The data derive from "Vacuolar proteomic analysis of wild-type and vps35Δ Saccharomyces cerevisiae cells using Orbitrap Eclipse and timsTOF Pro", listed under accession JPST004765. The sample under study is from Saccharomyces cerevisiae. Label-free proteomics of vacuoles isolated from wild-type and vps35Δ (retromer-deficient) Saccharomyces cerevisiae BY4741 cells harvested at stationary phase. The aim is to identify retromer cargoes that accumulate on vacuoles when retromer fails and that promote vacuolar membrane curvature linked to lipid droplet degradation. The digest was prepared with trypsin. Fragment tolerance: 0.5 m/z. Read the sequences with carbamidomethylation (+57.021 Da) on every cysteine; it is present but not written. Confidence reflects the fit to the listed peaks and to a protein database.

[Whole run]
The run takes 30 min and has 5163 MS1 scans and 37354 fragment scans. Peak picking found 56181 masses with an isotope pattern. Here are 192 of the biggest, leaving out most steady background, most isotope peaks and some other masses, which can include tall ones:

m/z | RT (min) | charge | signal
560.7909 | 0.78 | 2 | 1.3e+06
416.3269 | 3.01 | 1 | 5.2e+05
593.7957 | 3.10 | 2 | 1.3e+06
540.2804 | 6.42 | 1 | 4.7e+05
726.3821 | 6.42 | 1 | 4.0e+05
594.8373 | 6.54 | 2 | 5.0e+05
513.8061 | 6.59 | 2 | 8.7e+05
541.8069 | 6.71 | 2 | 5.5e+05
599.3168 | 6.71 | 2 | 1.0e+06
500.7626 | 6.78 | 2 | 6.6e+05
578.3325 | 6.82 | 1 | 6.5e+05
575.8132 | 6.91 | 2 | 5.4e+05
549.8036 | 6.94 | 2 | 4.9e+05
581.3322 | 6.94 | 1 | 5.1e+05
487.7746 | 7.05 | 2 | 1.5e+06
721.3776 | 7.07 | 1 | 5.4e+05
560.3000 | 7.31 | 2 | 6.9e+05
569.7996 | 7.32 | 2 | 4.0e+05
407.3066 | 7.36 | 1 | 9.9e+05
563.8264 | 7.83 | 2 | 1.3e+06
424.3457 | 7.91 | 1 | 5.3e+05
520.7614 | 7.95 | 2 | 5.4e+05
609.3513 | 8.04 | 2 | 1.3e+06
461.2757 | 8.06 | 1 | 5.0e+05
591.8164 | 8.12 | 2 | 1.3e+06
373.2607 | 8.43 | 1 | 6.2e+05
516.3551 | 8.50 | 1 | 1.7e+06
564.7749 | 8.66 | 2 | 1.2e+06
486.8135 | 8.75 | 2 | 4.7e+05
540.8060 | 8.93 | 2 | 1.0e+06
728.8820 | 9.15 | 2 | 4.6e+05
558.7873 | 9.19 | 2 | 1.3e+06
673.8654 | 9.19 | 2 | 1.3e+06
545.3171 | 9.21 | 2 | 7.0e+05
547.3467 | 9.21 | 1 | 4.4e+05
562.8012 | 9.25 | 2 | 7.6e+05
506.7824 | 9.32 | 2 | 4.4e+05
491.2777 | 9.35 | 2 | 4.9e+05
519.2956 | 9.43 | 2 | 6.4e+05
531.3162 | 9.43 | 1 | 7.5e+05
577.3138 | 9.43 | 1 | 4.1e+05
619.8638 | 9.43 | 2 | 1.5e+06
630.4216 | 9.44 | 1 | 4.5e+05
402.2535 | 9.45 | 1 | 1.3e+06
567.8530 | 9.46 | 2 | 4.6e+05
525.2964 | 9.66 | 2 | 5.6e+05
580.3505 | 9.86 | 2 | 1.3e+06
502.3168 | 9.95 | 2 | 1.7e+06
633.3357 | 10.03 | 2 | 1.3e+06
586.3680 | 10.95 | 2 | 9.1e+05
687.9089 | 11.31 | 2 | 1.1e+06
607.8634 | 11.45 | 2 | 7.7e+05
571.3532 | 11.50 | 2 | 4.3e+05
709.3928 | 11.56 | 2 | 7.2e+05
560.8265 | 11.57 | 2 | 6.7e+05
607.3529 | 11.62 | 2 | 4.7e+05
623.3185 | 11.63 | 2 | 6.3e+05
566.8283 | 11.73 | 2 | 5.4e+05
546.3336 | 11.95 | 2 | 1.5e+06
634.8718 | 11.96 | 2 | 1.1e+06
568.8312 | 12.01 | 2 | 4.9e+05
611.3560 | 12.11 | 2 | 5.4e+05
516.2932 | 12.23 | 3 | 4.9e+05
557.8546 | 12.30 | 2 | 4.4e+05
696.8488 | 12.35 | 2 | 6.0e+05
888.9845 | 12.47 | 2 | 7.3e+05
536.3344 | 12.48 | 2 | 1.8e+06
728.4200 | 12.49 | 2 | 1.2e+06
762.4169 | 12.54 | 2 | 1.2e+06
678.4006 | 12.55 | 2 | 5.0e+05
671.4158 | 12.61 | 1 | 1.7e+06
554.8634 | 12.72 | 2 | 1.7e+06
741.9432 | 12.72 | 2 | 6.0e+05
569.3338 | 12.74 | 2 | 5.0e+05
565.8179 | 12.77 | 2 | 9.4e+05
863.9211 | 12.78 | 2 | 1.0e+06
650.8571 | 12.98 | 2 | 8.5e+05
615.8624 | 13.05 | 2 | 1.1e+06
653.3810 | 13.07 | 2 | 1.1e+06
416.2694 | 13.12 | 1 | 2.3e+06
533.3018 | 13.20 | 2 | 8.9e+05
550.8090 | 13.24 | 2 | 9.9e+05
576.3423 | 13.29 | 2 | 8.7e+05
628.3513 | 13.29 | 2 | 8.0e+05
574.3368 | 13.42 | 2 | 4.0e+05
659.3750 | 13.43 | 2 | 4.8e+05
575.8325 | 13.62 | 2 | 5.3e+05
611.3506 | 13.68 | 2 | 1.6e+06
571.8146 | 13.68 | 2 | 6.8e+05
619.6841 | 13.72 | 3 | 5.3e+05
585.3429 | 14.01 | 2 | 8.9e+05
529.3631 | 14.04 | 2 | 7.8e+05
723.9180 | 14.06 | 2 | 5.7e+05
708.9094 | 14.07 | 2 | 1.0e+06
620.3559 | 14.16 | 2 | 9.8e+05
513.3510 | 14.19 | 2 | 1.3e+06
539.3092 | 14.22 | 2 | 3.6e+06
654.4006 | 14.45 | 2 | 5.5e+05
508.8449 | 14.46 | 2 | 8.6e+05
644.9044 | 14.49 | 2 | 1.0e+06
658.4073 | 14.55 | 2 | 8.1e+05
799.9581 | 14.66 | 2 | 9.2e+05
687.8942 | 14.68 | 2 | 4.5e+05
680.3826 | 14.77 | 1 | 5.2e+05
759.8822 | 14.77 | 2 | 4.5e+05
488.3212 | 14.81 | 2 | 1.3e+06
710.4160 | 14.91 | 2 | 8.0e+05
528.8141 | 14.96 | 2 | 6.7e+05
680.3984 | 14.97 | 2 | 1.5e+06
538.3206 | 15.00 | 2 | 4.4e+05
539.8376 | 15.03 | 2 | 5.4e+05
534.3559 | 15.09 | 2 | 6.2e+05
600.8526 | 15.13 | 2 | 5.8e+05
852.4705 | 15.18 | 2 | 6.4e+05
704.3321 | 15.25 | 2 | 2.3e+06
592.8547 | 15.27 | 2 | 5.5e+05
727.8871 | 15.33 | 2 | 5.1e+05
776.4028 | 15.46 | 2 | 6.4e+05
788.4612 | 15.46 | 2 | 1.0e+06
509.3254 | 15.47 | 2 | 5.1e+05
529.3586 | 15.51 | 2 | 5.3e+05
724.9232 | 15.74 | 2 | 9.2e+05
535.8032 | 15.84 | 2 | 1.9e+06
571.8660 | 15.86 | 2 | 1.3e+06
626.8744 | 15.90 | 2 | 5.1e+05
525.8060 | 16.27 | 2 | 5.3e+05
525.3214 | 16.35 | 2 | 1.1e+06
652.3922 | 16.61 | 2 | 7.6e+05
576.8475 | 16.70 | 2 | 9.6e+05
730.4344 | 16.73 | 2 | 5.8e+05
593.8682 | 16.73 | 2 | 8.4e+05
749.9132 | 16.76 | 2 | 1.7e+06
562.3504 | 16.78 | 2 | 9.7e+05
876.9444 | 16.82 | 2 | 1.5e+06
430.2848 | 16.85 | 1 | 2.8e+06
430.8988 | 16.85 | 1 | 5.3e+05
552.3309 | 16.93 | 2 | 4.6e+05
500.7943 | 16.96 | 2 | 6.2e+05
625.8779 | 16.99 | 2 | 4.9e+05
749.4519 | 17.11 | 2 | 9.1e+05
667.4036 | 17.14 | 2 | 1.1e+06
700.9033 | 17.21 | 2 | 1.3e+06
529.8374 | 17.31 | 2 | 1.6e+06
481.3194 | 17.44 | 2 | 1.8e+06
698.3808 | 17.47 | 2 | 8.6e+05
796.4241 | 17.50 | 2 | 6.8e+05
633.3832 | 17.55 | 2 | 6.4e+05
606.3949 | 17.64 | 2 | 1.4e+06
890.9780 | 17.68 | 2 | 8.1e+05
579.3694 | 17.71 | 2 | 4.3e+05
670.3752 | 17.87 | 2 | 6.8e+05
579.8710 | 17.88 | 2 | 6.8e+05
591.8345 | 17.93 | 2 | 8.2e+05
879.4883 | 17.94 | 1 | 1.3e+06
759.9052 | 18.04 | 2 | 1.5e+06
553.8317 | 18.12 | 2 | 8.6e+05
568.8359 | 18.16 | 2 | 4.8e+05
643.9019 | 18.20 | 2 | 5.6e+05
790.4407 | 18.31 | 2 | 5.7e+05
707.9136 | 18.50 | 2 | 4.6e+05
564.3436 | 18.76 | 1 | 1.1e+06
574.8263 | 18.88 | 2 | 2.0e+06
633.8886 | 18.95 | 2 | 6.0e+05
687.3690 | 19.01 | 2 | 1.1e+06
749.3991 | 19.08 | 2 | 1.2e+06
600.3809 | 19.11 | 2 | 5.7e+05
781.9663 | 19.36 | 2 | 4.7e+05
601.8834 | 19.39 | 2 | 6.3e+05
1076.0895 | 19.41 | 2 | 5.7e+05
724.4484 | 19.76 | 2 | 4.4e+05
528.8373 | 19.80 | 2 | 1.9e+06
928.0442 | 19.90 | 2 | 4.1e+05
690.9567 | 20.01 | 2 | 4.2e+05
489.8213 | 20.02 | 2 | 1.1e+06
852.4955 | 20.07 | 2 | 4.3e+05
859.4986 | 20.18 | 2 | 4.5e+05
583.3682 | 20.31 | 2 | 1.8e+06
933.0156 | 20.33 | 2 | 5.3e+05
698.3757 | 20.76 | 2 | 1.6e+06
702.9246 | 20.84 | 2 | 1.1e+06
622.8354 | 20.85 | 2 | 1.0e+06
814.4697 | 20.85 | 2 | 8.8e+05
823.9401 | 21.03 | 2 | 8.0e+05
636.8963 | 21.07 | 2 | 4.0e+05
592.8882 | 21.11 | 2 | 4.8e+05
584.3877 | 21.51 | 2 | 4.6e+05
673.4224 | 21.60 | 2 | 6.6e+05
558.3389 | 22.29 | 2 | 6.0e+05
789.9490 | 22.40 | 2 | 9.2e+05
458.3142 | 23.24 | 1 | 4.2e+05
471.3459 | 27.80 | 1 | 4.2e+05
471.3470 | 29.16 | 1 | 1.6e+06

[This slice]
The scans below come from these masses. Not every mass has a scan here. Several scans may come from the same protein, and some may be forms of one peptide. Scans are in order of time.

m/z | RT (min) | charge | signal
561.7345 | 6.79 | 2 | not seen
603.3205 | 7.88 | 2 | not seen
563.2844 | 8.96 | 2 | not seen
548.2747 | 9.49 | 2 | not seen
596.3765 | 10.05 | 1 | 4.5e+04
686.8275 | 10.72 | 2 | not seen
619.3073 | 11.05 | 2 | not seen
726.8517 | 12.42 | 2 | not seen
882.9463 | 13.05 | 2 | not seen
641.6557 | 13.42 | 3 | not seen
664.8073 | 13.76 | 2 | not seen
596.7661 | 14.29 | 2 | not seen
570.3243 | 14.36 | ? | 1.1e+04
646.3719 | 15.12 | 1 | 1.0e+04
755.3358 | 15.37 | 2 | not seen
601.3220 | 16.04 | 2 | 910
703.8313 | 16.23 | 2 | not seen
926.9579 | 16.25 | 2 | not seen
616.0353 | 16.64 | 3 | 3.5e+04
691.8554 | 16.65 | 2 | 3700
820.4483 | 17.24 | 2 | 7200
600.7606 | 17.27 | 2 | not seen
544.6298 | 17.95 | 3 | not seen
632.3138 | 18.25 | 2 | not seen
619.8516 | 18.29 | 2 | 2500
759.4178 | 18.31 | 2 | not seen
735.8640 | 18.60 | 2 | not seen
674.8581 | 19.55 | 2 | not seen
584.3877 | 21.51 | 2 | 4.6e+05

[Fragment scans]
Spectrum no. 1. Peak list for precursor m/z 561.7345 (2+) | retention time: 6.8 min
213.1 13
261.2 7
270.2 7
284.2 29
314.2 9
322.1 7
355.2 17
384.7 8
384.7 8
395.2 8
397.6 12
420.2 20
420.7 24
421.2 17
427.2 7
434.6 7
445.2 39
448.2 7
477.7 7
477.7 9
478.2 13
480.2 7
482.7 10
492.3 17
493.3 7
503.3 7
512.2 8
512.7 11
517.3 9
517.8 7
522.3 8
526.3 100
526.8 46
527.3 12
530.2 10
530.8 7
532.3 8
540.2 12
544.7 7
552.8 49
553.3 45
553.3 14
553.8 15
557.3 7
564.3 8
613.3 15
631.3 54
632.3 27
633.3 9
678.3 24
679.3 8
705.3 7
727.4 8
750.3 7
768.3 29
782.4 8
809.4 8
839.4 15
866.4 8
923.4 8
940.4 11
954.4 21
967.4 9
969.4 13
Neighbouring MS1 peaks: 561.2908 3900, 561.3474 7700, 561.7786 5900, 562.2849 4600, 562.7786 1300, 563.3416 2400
Peptide: APDAHADMGTH (99%)
Peak annotations: 284.2 [b3] | 314.2 [y3] | 355.2 [b4] | 384.7 [y7 2+] | 420.2 [y8 2+] | 427.2 [y4-H2O] | 445.2 [y4] | 477.7 [y9 2+] | 492.3 [b5] | 493.3 [b5 isotope] | 526.3 [y10 2+] | 552.8 [precursor-H2O 2+] | 613.3 [y6-H2O] | 631.3 [y6] | 632.3 [y6 isotope] | 678.3 [b7] | 679.3 [b7 isotope] | 750.3 [y7-H2O] | 768.3 [y7] | 809.4 [b8] | 839.4 [y8] | 866.4 [b9] | 954.4 [y9] | 967.4 [b10]

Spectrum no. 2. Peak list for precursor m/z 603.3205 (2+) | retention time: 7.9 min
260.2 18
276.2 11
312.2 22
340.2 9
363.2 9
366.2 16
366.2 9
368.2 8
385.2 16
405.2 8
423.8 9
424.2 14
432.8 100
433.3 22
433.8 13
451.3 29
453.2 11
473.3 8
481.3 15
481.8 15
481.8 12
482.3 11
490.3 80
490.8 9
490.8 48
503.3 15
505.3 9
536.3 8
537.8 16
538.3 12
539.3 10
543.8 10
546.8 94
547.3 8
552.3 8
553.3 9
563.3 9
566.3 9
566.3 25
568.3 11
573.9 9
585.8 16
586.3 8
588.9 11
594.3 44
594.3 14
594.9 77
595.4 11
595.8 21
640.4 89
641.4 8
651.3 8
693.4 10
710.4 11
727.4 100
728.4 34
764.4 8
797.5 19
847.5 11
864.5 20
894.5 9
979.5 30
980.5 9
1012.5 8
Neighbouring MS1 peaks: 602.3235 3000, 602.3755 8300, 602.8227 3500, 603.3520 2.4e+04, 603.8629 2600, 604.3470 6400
Peptide: LLDHSSQLHR (99%)
Peak annotations: 312.2 [y2] | 432.8 [y7 2+] | 451.3 [a4] | 490.3 [y8 2+] | 536.3 [y4-NH3] | 546.8 [y9 2+] | 553.3 [y4] | 566.3 [b5] | 594.3 [precursor-H2O 2+] | 640.4 [y5] | 641.4 [y5 isotope] | 710.4 [y6-NH3] | 727.4 [y6] | 728.4 [y6 isotope] | 764.4 [b7-NH3] | 847.5 [y7-NH3] | 864.5 [y7] | 894.5 [b8] | 979.5 [y8] | 980.5 [y8 isotope]

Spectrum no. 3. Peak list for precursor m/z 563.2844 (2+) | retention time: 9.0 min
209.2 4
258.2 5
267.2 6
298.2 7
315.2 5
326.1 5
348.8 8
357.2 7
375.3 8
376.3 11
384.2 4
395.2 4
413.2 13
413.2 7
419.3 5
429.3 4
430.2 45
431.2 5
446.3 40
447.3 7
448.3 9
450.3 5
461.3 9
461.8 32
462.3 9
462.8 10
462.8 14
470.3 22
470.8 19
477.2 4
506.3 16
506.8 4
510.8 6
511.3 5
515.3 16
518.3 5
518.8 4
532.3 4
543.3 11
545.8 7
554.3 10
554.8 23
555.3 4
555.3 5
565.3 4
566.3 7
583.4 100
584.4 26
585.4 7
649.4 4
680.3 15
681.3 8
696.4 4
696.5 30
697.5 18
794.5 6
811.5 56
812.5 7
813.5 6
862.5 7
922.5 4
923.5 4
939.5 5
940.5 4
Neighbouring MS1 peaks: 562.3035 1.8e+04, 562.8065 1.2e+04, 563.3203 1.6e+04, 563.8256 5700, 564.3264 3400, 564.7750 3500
Peptide: DAQDIHASIR (99%)
Peak annotations: 298.2 [b3-NH3] | 315.2 [b3] | 348.8 [y6 2+] | 357.2 [y3-H2O] | 375.3 [y3] | 376.3 [b7 2+] | 413.2 [b4-NH3] | 429.3 [y4-NH3] | 430.2 [b4] | 431.2 [b4 isotope] | 446.3 [y4] | 447.3 [y4 isotope] | 461.3 [y8-H2O 2+] | 470.3 [y8 2+] | 515.3 [a5] | 543.3 [b5] | 554.3 [precursor-H2O 2+] | 565.3 [y5-H2O] | 566.3 [y5-NH3] | 583.4 [y5] | 584.4 [y5 isotope] | 680.3 [b6] | 681.3 [b6 isotope] | 696.5 [y6] | 697.5 [y6 isotope] | 794.5 [y7-NH3] | 811.5 [y7] | 812.5 [y7 isotope] | 922.5 [y8-NH3] | 939.5 [y8]

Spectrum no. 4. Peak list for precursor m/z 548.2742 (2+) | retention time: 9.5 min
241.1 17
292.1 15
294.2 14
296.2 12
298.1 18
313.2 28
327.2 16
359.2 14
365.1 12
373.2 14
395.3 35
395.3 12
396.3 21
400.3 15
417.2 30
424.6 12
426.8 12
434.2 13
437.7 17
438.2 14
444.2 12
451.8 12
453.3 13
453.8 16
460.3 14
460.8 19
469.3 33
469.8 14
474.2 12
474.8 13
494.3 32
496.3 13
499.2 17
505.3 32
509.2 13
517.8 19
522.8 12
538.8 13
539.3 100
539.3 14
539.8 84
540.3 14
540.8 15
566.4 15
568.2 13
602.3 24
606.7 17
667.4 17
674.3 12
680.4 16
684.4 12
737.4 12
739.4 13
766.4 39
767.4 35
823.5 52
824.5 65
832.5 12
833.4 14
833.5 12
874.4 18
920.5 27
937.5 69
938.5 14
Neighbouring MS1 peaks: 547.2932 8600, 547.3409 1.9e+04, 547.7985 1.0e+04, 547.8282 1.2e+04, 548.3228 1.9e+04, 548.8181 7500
Peptide: SANGSNAVTFK (99%)
Peak annotations: 294.2 [y2] | 313.2 [b4-NH3] | 395.3 [y3] | 417.2 [b5] | 469.3 [y9 2+] | 494.3 [y4] | 539.3 [precursor-H2O 2+] | 602.3 [b7] | 766.4 [y7] | 823.5 [y8] | 920.5 [y9-NH3] | 937.5 [y9] | 938.5 [y9 isotope]

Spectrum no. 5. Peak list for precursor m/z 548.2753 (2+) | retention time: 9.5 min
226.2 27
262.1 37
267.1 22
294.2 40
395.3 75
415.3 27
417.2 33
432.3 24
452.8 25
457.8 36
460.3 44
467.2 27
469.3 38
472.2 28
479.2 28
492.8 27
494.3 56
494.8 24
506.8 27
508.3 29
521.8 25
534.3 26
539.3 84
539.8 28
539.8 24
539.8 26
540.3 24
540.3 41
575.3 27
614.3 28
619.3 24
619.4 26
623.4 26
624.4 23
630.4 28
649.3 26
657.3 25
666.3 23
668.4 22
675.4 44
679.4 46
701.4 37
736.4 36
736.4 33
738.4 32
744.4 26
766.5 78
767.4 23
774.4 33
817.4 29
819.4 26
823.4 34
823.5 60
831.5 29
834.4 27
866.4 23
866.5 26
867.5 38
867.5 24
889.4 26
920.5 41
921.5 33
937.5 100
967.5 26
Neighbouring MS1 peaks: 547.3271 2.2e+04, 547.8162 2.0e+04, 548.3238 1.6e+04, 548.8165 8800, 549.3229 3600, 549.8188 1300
Same precursor as scan 4 and at about the same time. The peaks in common include that scan's b5, y2, y3, y4, y7, y8, y9 and y9 2+.
Peptide: SANGSNAVTFK (99%)
Peak annotations: 294.2 [y2] | 395.3 [y3] | 417.2 [b5] | 469.3 [y9 2+] | 494.3 [y4] | 539.3 [precursor-H2O 2+] | 679.4 [y6] | 701.4 [b8] | 766.5 [y7] | 767.4 [y7 isotope] | 823.5 [y8] | 937.5 [y9]

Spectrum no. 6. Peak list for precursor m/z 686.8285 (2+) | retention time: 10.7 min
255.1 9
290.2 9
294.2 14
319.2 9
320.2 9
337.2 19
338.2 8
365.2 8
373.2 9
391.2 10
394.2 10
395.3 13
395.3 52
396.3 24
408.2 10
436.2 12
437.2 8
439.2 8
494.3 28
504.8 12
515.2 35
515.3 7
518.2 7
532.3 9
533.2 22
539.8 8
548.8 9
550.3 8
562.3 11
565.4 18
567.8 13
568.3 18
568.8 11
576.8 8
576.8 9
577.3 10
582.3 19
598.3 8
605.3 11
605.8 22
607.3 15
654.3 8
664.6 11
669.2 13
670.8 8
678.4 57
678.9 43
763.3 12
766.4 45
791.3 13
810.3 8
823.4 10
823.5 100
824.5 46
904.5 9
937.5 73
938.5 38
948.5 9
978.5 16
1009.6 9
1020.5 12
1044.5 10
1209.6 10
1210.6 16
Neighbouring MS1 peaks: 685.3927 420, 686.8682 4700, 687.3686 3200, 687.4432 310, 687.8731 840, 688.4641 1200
Against scan 5, the neutral mass is about 277.11 Da heavier. Shared peaks include that scan's y2, y3, y4, y7, y8 and y9. Moved by the same mass: scan 5's b8 to 978.5 (b11 here).
Peptide: YGGSANGSNAVTFK (99%)
Peak annotations: 294.2 [y2] | 337.2 [a4] | 365.2 [b4] | 395.3 [y3] | 408.2 [a5] | 436.2 [b5] | 494.3 [y4] | 504.8 [y10 2+] | 532.3 [b6-H2O] | 533.2 [b6-NH3] | 550.3 [b6] | 565.4 [y5] | 576.8 [y12 2+] | 605.3 [y13 2+] | 607.3 [b7] | 766.4 [y7] | 791.3 [b9-NH3] | 823.5 [y8] | 824.5 [y8 isotope] | 937.5 [y9] | 938.5 [y9 isotope] | 978.5 [b11] | 1209.6 [y13]

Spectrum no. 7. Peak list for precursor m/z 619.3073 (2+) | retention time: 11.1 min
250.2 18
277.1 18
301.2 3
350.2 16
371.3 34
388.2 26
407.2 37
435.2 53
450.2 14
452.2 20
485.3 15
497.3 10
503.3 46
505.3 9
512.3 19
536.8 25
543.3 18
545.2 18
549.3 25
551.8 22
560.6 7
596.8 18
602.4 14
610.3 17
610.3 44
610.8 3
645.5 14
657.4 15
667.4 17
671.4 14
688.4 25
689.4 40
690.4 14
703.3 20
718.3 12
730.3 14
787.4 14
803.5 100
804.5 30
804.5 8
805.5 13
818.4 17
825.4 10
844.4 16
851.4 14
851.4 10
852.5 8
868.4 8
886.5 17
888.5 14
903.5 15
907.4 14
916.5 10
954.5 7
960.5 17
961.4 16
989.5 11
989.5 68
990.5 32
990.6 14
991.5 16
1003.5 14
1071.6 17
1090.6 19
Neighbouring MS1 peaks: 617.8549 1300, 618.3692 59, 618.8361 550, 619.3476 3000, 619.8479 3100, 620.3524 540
Peptide: FTGENSVDQIK (99%)
Peak annotations: 371.3 [y3-NH3] | 388.2 [y3] | 407.2 [a4] | 435.2 [b4] | 485.3 [y4-H2O] | 503.3 [y4] | 549.3 [b5] | 602.4 [y5] | 610.3 [precursor-H2O 2+] | 671.4 [y6-H2O] | 689.4 [y6] | 690.4 [y6 isotope] | 718.3 [b7-NH3] | 803.5 [y7] | 804.5 [y7 isotope] | 960.5 [b9-H2O] | 989.5 [y9] | 990.5 [y9 isotope] | 1090.6 [y10]

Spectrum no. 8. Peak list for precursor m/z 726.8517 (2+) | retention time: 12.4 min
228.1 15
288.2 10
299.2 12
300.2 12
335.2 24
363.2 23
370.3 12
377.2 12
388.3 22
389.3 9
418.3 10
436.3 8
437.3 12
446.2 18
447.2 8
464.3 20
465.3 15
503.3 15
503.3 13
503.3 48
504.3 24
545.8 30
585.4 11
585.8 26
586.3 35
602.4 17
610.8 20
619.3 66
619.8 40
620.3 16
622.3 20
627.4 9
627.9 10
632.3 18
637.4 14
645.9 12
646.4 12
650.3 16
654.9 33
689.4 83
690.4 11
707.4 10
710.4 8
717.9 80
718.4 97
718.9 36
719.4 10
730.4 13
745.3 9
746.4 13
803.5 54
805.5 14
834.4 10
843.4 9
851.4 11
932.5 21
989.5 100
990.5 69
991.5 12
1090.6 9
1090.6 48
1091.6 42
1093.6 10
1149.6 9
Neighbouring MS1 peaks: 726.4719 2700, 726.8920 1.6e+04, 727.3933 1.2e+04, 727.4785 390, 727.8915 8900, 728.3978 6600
Relative to scan 7, the neutral mass is about 215.09 Da heavier. Recurring here: that scan's y3, y4, y5, y6, y7, y9 and y10. Shifted by that mass: scan 7's b4 to 650.3 (b7 here).
Peptide: SGAFTGENSVDQIK (99%)
Peak annotations: 335.2 [a4] | 363.2 [b4] | 370.3 [y3-H2O] | 388.3 [y3] | 436.3 [a5] | 446.2 [b5-H2O] | 464.3 [b5] | 503.3 [y4] | 545.8 [y10 2+] | 585.4 [y5-NH3] | 602.4 [y5] | 619.3 [y11 2+] | 622.3 [a7] | 632.3 [b7-H2O] | 650.3 [b7] | 654.9 [y12 2+] | 689.4 [y6] | 690.4 [y6 isotope] | 717.9 [precursor-H2O 2+] | 746.4 [b8-H2O] | 803.5 [y7] | 834.4 [b9-NH3] | 851.4 [b9] | 932.5 [y8] | 989.5 [y9] | 990.5 [y9 isotope] | 1090.6 [y10] | 1091.6 [y10 isotope]

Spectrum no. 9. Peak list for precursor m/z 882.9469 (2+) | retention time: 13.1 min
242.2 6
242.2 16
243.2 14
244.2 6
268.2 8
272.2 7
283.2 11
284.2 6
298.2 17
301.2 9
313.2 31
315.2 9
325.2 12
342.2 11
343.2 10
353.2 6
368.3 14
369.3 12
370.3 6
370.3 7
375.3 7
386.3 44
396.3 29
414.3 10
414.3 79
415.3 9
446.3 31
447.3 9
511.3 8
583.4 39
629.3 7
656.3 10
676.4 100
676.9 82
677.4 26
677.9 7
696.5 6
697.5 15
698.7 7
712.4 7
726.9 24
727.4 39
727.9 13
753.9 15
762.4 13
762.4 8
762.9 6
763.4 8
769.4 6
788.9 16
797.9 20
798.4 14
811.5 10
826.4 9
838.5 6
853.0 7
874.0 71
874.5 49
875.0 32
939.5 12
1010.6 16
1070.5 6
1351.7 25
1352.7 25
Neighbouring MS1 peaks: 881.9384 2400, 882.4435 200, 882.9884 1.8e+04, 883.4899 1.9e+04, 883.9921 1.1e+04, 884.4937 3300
Against scan 3, this peptide measures about 639.33 Da heavier. Shared peaks include that scan's y3, y4, y5, y6, y7 and y8.
Peptide: GLAATPEDAQDIHASIR (99%)
Peak annotations: 242.2 [b3] | 313.2 [b4] | 375.3 [y3] | 386.3 [a5] | 396.3 [b5-H2O] | 414.3 [b5] | 415.3 [b5 isotope] | 446.3 [y4] | 447.3 [y4 isotope] | 511.3 [b6] | 583.4 [y5] | 676.4 [y12 2+] | 696.5 [y6] | 726.9 [y13 2+] | 762.4 [y14 2+] | 788.9 [y15-H2O 2+] | 797.9 [y15 2+] | 811.5 [y7] | 826.4 [b9] | 874.0 [precursor-H2O 2+] | 939.5 [y8] | 1010.6 [y9] | 1351.7 [y12] | 1352.7 [y12 isotope]

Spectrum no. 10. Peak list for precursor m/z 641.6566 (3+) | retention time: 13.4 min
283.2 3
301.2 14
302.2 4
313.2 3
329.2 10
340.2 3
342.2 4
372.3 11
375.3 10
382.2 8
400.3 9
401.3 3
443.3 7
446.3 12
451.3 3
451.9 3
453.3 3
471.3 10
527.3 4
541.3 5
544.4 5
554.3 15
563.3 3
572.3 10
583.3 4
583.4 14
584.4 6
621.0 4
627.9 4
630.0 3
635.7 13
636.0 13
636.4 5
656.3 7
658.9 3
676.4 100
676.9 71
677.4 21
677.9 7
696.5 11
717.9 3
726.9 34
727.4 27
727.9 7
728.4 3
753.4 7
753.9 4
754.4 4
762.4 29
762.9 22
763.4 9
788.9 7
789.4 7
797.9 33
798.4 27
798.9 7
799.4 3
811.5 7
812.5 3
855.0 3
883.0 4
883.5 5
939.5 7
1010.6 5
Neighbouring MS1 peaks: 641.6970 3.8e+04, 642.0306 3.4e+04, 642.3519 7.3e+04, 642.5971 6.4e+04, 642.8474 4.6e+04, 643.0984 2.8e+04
Against scan 9, the neutral mass is about 158.07 Da heavier. Recurring here: that scan's y6, y7, y8, y9, y12 2+, y13 2+, y14 2+ and y15 2+. Shifted by that mass: that scan's b3 to 400.3 (b5 here), b4 to 471.3 (b6 here), b5 to 572.3 (b7 here).
Peptide: GTGLAATPEDAQDIHASIR (99%)
Peak annotations: 301.2 [a4] | 329.2 [b4] | 372.3 [a5] | 375.3 [y3] | 382.2 [b5-H2O] | 400.3 [b5] | 401.3 [b5 isotope] | 446.3 [y4] | 453.3 [b6-H2O] | 471.3 [b6] | 554.3 [b7-H2O or y10-H2O 2+] | 563.3 [y10 2+] | 572.3 [b7] | 583.4 [y5] | 584.4 [y5 isotope] | 627.9 [y11 2+] | 636.0 [precursor-H2O 3+] | 676.4 [y12 2+] | 696.5 [y6] | 726.9 [y13 2+] | 762.4 [y14 2+] | 797.9 [y15 2+] | 798.4 [b9] | 811.5 [y7] | 812.5 [y7 isotope] | 883.0 [y17 2+] | 939.5 [y8] | 1010.6 [y9]

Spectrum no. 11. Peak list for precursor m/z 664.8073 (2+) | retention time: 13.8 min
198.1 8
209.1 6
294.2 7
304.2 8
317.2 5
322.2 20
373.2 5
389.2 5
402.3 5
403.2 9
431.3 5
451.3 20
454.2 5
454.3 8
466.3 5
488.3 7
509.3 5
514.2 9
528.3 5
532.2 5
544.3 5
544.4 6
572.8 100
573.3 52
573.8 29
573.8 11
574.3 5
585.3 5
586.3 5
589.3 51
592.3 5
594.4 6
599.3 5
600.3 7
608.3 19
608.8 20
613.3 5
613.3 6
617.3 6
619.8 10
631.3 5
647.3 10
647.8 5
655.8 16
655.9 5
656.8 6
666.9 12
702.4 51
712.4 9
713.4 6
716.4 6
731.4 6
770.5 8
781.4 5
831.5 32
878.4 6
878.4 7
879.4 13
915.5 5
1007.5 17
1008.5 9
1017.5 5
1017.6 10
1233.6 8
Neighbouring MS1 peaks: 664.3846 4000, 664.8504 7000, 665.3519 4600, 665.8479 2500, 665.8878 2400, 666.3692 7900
Peptide: LAHEFNYCFK (99%)
Peak annotations: 304.2 [b3-H2O] | 322.2 [b3] | 451.3 [b4] | 454.3 [y3] | 572.8 [y8 2+] | 600.3 [y4-NH3] | 608.3 [y9 2+] | 617.3 [y4] | 655.8 [precursor-H2O 2+] | 712.4 [b6] | 731.4 [y5] | 878.4 [y6] | 1007.5 [y7] | 1008.5 [y7 isotope] | 1017.6 [b8-H2O]

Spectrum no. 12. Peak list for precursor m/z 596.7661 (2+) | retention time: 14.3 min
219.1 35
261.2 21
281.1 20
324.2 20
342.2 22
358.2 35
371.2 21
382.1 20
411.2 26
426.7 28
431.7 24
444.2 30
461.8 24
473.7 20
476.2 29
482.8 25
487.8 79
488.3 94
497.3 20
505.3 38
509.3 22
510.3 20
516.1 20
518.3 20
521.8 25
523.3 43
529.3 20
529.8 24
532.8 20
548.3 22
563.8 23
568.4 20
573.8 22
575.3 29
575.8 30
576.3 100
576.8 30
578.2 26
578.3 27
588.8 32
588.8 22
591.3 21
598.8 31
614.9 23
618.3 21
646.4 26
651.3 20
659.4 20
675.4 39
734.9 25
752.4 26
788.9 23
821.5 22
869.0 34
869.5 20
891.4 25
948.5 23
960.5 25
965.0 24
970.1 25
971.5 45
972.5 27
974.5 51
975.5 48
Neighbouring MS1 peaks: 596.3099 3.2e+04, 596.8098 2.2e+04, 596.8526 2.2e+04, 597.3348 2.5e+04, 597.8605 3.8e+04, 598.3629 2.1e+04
Peptide: LGYHFGPSDAE (50%)
Peak annotations: 219.1 [y2] | 487.8 [b9 2+] | 518.3 [y5] | 523.3 [b10 2+] | 575.3 [y6] | 618.3 [b5] | 675.4 [b6] | 974.5 [b9]

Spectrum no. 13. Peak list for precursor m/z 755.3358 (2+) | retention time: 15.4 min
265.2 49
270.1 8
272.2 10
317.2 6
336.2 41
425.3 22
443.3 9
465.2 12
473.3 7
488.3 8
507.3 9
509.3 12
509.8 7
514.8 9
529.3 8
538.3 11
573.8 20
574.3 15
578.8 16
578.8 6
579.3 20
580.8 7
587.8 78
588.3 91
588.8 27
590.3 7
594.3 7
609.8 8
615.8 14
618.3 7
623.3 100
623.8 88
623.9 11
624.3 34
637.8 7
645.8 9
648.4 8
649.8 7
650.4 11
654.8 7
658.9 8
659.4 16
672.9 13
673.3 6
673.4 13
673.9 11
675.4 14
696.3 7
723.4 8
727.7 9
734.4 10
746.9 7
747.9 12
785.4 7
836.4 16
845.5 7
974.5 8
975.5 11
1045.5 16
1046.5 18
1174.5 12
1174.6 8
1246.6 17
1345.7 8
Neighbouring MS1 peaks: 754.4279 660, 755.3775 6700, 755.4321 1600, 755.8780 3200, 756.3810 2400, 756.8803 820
Peptide: LGYHFGPSDAEAVM[+15.9949] (99%)
Peak annotations: 265.2 [y2] | 317.2 [b3-NH3] | 336.2 [y3] | 443.3 [a4] | 465.2 [y4] | 587.8 [b11 2+] | 590.3 [a5] | 618.3 [b5] | 623.3 [b12 2+] | 672.9 [b13 2+] | 675.4 [b6] | 974.5 [b9] | 1045.5 [b10] | 1174.5 [b11]

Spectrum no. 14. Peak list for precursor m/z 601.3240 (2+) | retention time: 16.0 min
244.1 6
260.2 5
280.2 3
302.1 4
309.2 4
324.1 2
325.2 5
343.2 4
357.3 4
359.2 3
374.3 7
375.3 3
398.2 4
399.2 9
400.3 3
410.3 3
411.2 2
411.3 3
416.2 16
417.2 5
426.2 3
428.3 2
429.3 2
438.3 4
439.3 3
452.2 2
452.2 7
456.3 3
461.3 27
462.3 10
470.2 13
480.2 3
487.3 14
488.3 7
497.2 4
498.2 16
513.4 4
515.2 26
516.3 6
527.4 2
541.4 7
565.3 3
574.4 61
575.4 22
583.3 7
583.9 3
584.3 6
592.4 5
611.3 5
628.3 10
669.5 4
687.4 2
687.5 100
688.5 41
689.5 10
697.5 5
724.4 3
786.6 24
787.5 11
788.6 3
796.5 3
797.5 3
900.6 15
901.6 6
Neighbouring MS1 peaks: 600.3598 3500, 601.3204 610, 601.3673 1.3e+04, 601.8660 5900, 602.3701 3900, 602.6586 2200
Peptide: GDENVILSNIK (99%)
Peak annotations: 260.2 [y2] | 302.1 [b3] | 357.3 [y3-NH3] | 374.3 [y3] | 398.2 [b4-H2O] | 399.2 [b4-NH3] | 400.3 [b4-NH3 isotope] | 416.2 [b4] | 417.2 [b4 isotope] | 461.3 [y4] | 462.3 [y4 isotope] | 487.3 [a5] | 497.2 [b5-H2O] | 498.2 [b5-NH3] | 515.2 [b5] | 516.3 [b5 isotope] | 574.4 [y5] | 575.4 [y5 isotope] | 611.3 [b6-NH3] | 628.3 [b6] | 669.5 [y6-H2O] | 687.5 [y6] | 688.5 [y6 isotope] | 724.4 [b7-NH3] | 786.6 [y7] | 787.5 [y7 isotope] | 900.6 [y8] | 901.6 [y8 isotope]

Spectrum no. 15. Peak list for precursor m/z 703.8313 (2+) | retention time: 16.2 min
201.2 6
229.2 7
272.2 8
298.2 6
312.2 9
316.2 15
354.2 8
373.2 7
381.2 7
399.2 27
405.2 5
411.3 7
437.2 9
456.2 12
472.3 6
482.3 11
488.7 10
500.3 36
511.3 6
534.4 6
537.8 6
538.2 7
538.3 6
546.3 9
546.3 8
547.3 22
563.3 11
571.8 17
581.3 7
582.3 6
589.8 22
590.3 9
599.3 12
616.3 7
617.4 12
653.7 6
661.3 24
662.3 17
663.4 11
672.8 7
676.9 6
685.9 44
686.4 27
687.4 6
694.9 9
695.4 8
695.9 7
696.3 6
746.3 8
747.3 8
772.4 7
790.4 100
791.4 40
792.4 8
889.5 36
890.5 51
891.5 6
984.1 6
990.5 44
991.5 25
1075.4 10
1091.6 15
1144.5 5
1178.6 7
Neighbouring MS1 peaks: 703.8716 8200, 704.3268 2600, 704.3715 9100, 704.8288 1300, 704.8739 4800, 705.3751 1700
Peptide: DISTTVENWDAR (99%)
Peak annotations: 201.2 [a2] | 298.2 [b3-H2O] | 316.2 [b3] | 399.2 [b4-H2O] | 500.3 [b5-H2O] | 546.3 [y9 2+] | 547.3 [y4] | 589.8 [y10 2+] | 599.3 [b6-H2O] | 617.4 [b6] | 661.3 [y5] | 694.9 [precursor-H2O 2+] | 746.3 [b7] | 772.4 [y6-H2O] | 790.4 [y6] | 791.4 [y6 isotope] | 889.5 [y7] | 990.5 [y8] | 991.5 [y8 isotope] | 1091.6 [y9] | 1144.5 [b10-NH3] | 1178.6 [y10]

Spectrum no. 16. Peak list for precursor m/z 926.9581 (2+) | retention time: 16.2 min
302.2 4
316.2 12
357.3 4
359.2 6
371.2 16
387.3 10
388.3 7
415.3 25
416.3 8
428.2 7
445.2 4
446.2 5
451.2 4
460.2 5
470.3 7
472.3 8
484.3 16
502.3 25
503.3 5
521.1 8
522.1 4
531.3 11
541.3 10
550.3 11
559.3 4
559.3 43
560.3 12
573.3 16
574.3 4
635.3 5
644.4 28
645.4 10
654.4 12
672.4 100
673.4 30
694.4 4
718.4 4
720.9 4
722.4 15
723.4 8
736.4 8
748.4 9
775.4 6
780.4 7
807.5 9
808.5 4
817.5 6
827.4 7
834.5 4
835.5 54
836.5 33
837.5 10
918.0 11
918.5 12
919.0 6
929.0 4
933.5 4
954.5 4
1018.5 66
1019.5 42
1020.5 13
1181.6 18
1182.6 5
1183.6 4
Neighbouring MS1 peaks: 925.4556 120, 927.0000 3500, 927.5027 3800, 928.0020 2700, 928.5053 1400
Peptide: ISDVSGIYPSGNIVM[+15.9949]ER (99%)
Peak annotations: 316.2 [b3] | 387.3 [a4] | 415.3 [b4] | 416.3 [b4 isotope] | 451.2 [y3] | 484.3 [b5-H2O] | 502.3 [b5] | 503.3 [b5 isotope] | 531.3 [a6] | 541.3 [b6-H2O] | 550.3 [y4] | 559.3 [b6] | 560.3 [b6 isotope] | 644.4 [a7] | 654.4 [b7-H2O] | 672.4 [b7] | 673.4 [b7 isotope] | 807.5 [a8] | 834.5 [y7] | 835.5 [b8] | 836.5 [b8 isotope] | 918.0 [precursor-H2O 2+] | 1018.5 [y9] | 1181.6 [y10] | 1182.6 [y10 isotope]

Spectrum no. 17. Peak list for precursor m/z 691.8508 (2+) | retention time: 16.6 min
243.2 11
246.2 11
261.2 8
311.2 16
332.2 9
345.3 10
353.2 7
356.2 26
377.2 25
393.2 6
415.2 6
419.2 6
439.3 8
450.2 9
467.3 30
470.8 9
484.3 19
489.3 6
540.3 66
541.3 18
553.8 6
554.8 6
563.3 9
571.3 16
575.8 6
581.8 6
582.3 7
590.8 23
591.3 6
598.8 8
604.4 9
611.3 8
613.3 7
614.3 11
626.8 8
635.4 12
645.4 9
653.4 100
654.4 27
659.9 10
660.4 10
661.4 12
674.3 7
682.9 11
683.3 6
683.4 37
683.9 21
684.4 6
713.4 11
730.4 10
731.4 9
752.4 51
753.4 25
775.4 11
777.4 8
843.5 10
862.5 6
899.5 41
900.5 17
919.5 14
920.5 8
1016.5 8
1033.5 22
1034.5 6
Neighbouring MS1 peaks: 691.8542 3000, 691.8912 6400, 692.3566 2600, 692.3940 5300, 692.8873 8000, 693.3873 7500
Peptide: LGANQFVIYDDK (99%)
Peak annotations: 356.2 [b4] | 377.2 [y3] | 450.2 [y7 2+] | 467.3 [b5-NH3] | 484.3 [b5] | 540.3 [y4] | 541.3 [y4 isotope] | 571.3 [y9 2+] | 613.3 [b6-H2O] | 614.3 [b6-NH3] | 635.4 [y5-H2O or y11 2+] | 653.4 [y5] | 654.4 [y5 isotope] | 682.9 [precursor-H2O 2+] | 713.4 [b7-NH3] | 730.4 [b7] | 752.4 [y6] | 753.4 [y6 isotope] | 843.5 [b8] | 899.5 [y7] | 900.5 [y7 isotope]

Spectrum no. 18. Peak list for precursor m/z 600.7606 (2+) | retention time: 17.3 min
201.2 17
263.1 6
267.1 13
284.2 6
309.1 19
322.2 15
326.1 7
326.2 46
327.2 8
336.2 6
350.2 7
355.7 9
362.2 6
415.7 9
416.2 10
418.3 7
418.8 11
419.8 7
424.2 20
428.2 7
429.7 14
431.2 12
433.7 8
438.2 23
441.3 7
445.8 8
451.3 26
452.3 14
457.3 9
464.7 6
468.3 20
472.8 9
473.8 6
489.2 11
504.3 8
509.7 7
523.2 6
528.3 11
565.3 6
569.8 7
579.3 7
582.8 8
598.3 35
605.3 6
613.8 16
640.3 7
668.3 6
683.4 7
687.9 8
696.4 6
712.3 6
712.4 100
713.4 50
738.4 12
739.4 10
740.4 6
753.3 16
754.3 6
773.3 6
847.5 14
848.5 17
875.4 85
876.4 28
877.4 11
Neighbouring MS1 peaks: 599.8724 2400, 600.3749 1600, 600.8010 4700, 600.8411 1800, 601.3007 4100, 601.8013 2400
Relative to scan 11, this peptide measures about 128.09 Da lighter. Shared peaks include that scan's b3, b4 and b6. Shifted by that mass: that scan's y3 to 326.2 (y2 here), y4 to 489.2 (y3 here).
Peptide: LAHEFNYCF (98%)
Peak annotations: 322.2 [b3] | 326.2 [y2] | 438.2 [b7 2+] | 451.3 [b4] | 489.2 [y3] | 598.3 [b5] | 712.4 [b6] | 713.4 [b6 isotope] | 847.5 [a7] | 875.4 [b7] | 876.4 [b7 isotope]

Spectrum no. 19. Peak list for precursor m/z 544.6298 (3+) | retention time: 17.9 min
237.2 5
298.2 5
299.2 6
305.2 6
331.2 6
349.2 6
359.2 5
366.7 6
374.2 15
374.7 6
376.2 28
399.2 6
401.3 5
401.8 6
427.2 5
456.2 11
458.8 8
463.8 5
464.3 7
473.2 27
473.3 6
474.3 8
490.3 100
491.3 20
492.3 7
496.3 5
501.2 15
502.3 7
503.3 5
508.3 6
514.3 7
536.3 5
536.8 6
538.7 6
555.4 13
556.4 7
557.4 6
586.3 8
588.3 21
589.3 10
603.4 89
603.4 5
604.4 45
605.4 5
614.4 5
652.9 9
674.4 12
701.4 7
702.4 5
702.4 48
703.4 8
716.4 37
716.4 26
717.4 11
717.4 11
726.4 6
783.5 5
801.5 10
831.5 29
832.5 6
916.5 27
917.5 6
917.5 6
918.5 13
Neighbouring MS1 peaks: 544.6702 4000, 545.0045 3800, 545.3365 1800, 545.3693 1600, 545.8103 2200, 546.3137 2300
Peptide: SLKPEFVDIINSRN (99%)
Peak annotations: 376.2 [y3] | 401.3 [b7 2+] | 458.8 [b8 2+] | 473.2 [y4-NH3] | 490.3 [y4] | 491.3 [y4 isotope] | 555.4 [b5] | 586.3 [y5-NH3] | 603.4 [y5] | 674.4 [a6] | 702.4 [b6] | 703.4 [b6 isotope] | 716.4 [y6] | 783.5 [b7-H2O] | 801.5 [b7] | 831.5 [y7] | 832.5 [y7 isotope] | 916.5 [b8] | 917.5 [b8 isotope]

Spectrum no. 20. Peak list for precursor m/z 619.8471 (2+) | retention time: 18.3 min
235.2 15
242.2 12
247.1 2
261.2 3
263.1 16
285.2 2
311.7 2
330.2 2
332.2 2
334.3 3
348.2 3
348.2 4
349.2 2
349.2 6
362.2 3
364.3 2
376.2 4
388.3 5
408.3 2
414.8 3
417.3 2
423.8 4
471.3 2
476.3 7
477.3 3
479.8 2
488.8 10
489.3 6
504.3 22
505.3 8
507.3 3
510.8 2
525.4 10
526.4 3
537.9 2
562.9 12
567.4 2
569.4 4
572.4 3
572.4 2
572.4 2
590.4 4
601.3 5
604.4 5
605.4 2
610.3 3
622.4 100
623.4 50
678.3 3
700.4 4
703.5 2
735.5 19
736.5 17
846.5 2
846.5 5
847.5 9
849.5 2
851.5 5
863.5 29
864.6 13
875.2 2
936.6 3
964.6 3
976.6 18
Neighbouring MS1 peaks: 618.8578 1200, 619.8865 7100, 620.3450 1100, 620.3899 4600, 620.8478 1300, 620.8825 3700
Peptide: DFIQIPHLQK (99%)
Peak annotations: 235.2 [a2] | 263.1 [b2] | 311.7 [y5 2+] | 348.2 [a3] | 376.2 [b3] | 388.3 [y3] | 476.3 [a4] | 488.8 [y8 2+] | 504.3 [b4] | 505.3 [b4 isotope] | 507.3 [y4-H2O] | 525.4 [y4] | 526.4 [y4 isotope] | 604.4 [y5-H2O] | 622.4 [y5] | 623.4 [y5 isotope] | 735.5 [y6] | 846.5 [y7-NH3] | 851.5 [b7] | 863.5 [y7] | 864.6 [y7 isotope] | 936.6 [a8] | 964.6 [b8] | 976.6 [y8]

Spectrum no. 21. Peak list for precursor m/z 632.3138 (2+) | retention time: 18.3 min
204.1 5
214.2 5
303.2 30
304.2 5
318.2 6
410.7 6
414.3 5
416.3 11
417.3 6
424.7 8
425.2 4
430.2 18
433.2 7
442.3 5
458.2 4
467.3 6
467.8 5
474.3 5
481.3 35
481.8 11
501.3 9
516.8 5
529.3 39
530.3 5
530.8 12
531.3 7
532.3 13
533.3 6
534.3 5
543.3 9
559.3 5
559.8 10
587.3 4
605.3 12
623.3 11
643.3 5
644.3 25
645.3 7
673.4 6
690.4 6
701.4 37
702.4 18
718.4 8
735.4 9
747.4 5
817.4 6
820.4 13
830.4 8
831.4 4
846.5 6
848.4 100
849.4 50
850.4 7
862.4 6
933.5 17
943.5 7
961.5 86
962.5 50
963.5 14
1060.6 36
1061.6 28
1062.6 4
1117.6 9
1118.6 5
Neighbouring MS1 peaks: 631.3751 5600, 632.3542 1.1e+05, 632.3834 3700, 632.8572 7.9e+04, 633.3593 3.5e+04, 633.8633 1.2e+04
Peptide: DKADVDGFLVGGA (99%)
Peak annotations: 204.1 [y3] | 303.2 [y4] | 416.3 [y5] | 430.2 [b4] | 481.3 [b9 2+] | 501.3 [a5] | 529.3 [b5] | 530.3 [b5 isotope] | 530.8 [b10 2+] | 623.3 [precursor-H2O 2+] | 644.3 [b6] | 645.3 [b6 isotope] | 673.4 [a7] | 701.4 [b7] | 702.4 [b7 isotope] | 735.4 [y8] | 820.4 [a8] | 830.4 [b8-H2O] | 848.4 [b8] | 849.4 [b8 isotope] | 933.5 [a9] | 943.5 [b9-H2O] | 961.5 [b9] | 962.5 [b9 isotope] | 1060.6 [b10] | 1061.6 [b10 isotope] | 1117.6 [b11] | 1118.6 [b11 isotope]

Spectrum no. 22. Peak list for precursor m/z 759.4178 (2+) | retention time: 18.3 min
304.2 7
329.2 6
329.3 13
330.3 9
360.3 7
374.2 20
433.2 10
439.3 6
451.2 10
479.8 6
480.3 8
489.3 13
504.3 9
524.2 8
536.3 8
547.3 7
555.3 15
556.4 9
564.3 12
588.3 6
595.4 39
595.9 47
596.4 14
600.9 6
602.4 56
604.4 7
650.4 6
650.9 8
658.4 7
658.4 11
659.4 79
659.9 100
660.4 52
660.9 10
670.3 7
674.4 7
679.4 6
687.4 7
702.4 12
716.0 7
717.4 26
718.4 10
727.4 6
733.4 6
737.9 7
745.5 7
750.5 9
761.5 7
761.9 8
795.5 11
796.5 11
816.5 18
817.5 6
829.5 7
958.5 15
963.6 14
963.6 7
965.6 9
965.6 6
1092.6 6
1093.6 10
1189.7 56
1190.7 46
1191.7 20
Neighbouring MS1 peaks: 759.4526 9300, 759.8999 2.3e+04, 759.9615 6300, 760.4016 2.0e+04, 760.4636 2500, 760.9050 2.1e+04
Relative to scan 19, this peptide measures about 114.05 Da lighter. The peaks in common include that scan's b5 and b6. Shifted by that mass: scan 19's y5 to 489.3 (y4 here), y6 to 602.4 (y5 here), y7 to 717.4 (y6 here).
Peptide: SLKPEFVDIINSR (99%)
Peak annotations: 329.3 [b3] | 489.3 [y4] | 555.3 [b5] | 595.4 [y10 2+] | 602.4 [y5] | 650.4 [y11-H2O 2+] | 659.4 [y11 2+] | 674.4 [a6] | 702.4 [b6] | 716.0 [y12 2+] | 717.4 [y6] | 718.4 [y6 isotope] | 750.5 [precursor-H2O 2+] | 816.5 [y7] | 817.5 [y7 isotope] | 963.6 [y8] | 1092.6 [y9] | 1189.7 [y10] | 1190.7 [y10 isotope]

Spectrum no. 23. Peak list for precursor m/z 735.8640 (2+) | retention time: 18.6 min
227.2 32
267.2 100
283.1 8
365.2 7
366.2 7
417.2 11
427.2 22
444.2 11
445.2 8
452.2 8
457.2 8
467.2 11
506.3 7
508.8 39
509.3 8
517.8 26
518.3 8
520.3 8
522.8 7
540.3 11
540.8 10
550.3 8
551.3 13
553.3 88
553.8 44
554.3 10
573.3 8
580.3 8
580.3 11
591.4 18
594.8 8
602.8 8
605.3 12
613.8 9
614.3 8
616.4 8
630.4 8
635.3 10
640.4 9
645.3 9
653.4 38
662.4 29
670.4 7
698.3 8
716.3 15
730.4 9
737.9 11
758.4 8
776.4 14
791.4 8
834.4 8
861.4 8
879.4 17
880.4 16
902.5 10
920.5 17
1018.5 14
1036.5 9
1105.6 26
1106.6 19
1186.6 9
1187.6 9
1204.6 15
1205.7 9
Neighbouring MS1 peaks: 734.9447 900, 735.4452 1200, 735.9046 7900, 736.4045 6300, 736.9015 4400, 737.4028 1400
Peptide: ILYGGSANGSNAVTF (99%)
Peak annotations: 227.2 [b2] | 267.2 [y2] | 366.2 [y3] | 551.3 [y5] | 573.3 [b6-H2O] | 591.4 [b6] | 662.4 [b7] | 758.4 [b8-H2O] | 776.4 [b8] | 791.4 [y8-H2O] | 880.4 [y9] | 902.5 [b10-H2O] | 920.5 [b10] | 1105.6 [b12] | 1106.6 [b12 isotope] | 1186.6 [b13-H2O] | 1204.6 [b13] | 1205.7 [b13 isotope]

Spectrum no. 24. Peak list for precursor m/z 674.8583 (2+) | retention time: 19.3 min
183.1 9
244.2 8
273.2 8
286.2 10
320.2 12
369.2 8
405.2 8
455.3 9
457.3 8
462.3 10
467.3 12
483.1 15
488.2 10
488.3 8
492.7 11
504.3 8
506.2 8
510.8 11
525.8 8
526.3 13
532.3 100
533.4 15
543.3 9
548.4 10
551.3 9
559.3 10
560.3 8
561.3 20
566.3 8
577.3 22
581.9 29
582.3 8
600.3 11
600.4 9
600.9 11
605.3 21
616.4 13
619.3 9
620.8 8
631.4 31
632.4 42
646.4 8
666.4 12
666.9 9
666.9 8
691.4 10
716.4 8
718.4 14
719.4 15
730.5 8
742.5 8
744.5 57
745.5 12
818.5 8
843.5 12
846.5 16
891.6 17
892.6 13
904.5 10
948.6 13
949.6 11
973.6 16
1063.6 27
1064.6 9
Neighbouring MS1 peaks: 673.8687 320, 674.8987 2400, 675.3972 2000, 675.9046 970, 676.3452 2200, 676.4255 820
Peptide: ADVDGFLVGGASLK (99%)
Peak annotations: 286.2 [b3] | 457.3 [y5-H2O] | 532.3 [y6] | 533.4 [y6 isotope] | 577.3 [a6] | 581.9 [y12 2+] | 605.3 [b6] | 631.4 [y7] | 718.4 [b7] | 744.5 [y8] | 745.5 [y8 isotope] | 846.5 [a9] | 891.6 [y9] | 948.6 [y10] | 1063.6 [y11] | 1064.6 [y11 isotope]

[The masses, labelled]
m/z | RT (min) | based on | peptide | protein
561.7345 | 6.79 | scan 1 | APDAHADMGTH | AMS1
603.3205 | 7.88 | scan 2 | LLDHSSQLHR | UBX3
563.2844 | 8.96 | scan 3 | DAQDIHASIR | TPI1
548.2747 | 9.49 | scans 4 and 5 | SANGSNAVTFK | TPI1
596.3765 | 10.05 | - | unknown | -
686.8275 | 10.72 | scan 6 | YGGSANGSNAVTFK | TPI1
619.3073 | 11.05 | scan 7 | FTGENSVDQIK | TPI1
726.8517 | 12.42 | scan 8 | SGAFTGENSVDQIK | TPI1
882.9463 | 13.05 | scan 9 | GLAATPEDAQDIHASIR | TPI1
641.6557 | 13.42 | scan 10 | GTGLAATPEDAQDIHASIR | TPI1
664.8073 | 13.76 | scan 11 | LAHEFNYCFK | AMS1
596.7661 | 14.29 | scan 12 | LGYHFGPSDAE (uncertain) | MRH1, if the peptide is right
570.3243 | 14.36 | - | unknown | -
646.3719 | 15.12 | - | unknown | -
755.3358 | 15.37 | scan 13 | LGYHFGPSDAEAVM[+15.9949] | MRH1
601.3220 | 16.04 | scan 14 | GDENVILSNIK | AMS1
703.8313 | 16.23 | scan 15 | DISTTVENWDAR | AMS1
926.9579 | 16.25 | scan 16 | ISDVSGIYPSGNIVM[+15.9949]ER | UBX3
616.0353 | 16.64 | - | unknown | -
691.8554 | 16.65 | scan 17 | LGANQFVIYDDK | AMS1
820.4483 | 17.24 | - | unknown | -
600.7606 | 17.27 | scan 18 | LAHEFNYCF | AMS1
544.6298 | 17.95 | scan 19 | SLKPEFVDIINSRN | TPI1
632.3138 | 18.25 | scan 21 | DKADVDGFLVGGA | TPI1
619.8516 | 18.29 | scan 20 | DFIQIPHLQK | NOP2
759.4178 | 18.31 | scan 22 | SLKPEFVDIINSR | TPI1
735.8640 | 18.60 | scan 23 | ILYGGSANGSNAVTF | TPI1
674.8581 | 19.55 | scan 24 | ADVDGFLVGGASLK | TPI1
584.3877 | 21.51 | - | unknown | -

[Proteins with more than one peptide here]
- Scans 1, 11, 14, 15, 17 and 18: 6 peptides of Alpha-mannosidase (AMS1, P22855). These scans cover residues 747-758, 828-839, 924-934, 954-963 and 982-992 of its 1083 residues.
- Scans 2 and 16: 2 peptides of UBX domain-containing protein 3 (UBX3, Q12229). These scans cover residues 98-107 and 436-452 of its 455 residues.
- Scans 3, 4, 5, 6, 7, 8, 9, 10, 19, 21, 22, 23 and 24: 12 peptides of Triosephosphate isomerase (TPI1, P00942). These scans cover residues 71-84, 171-189 and 206-248 of its 248 residues.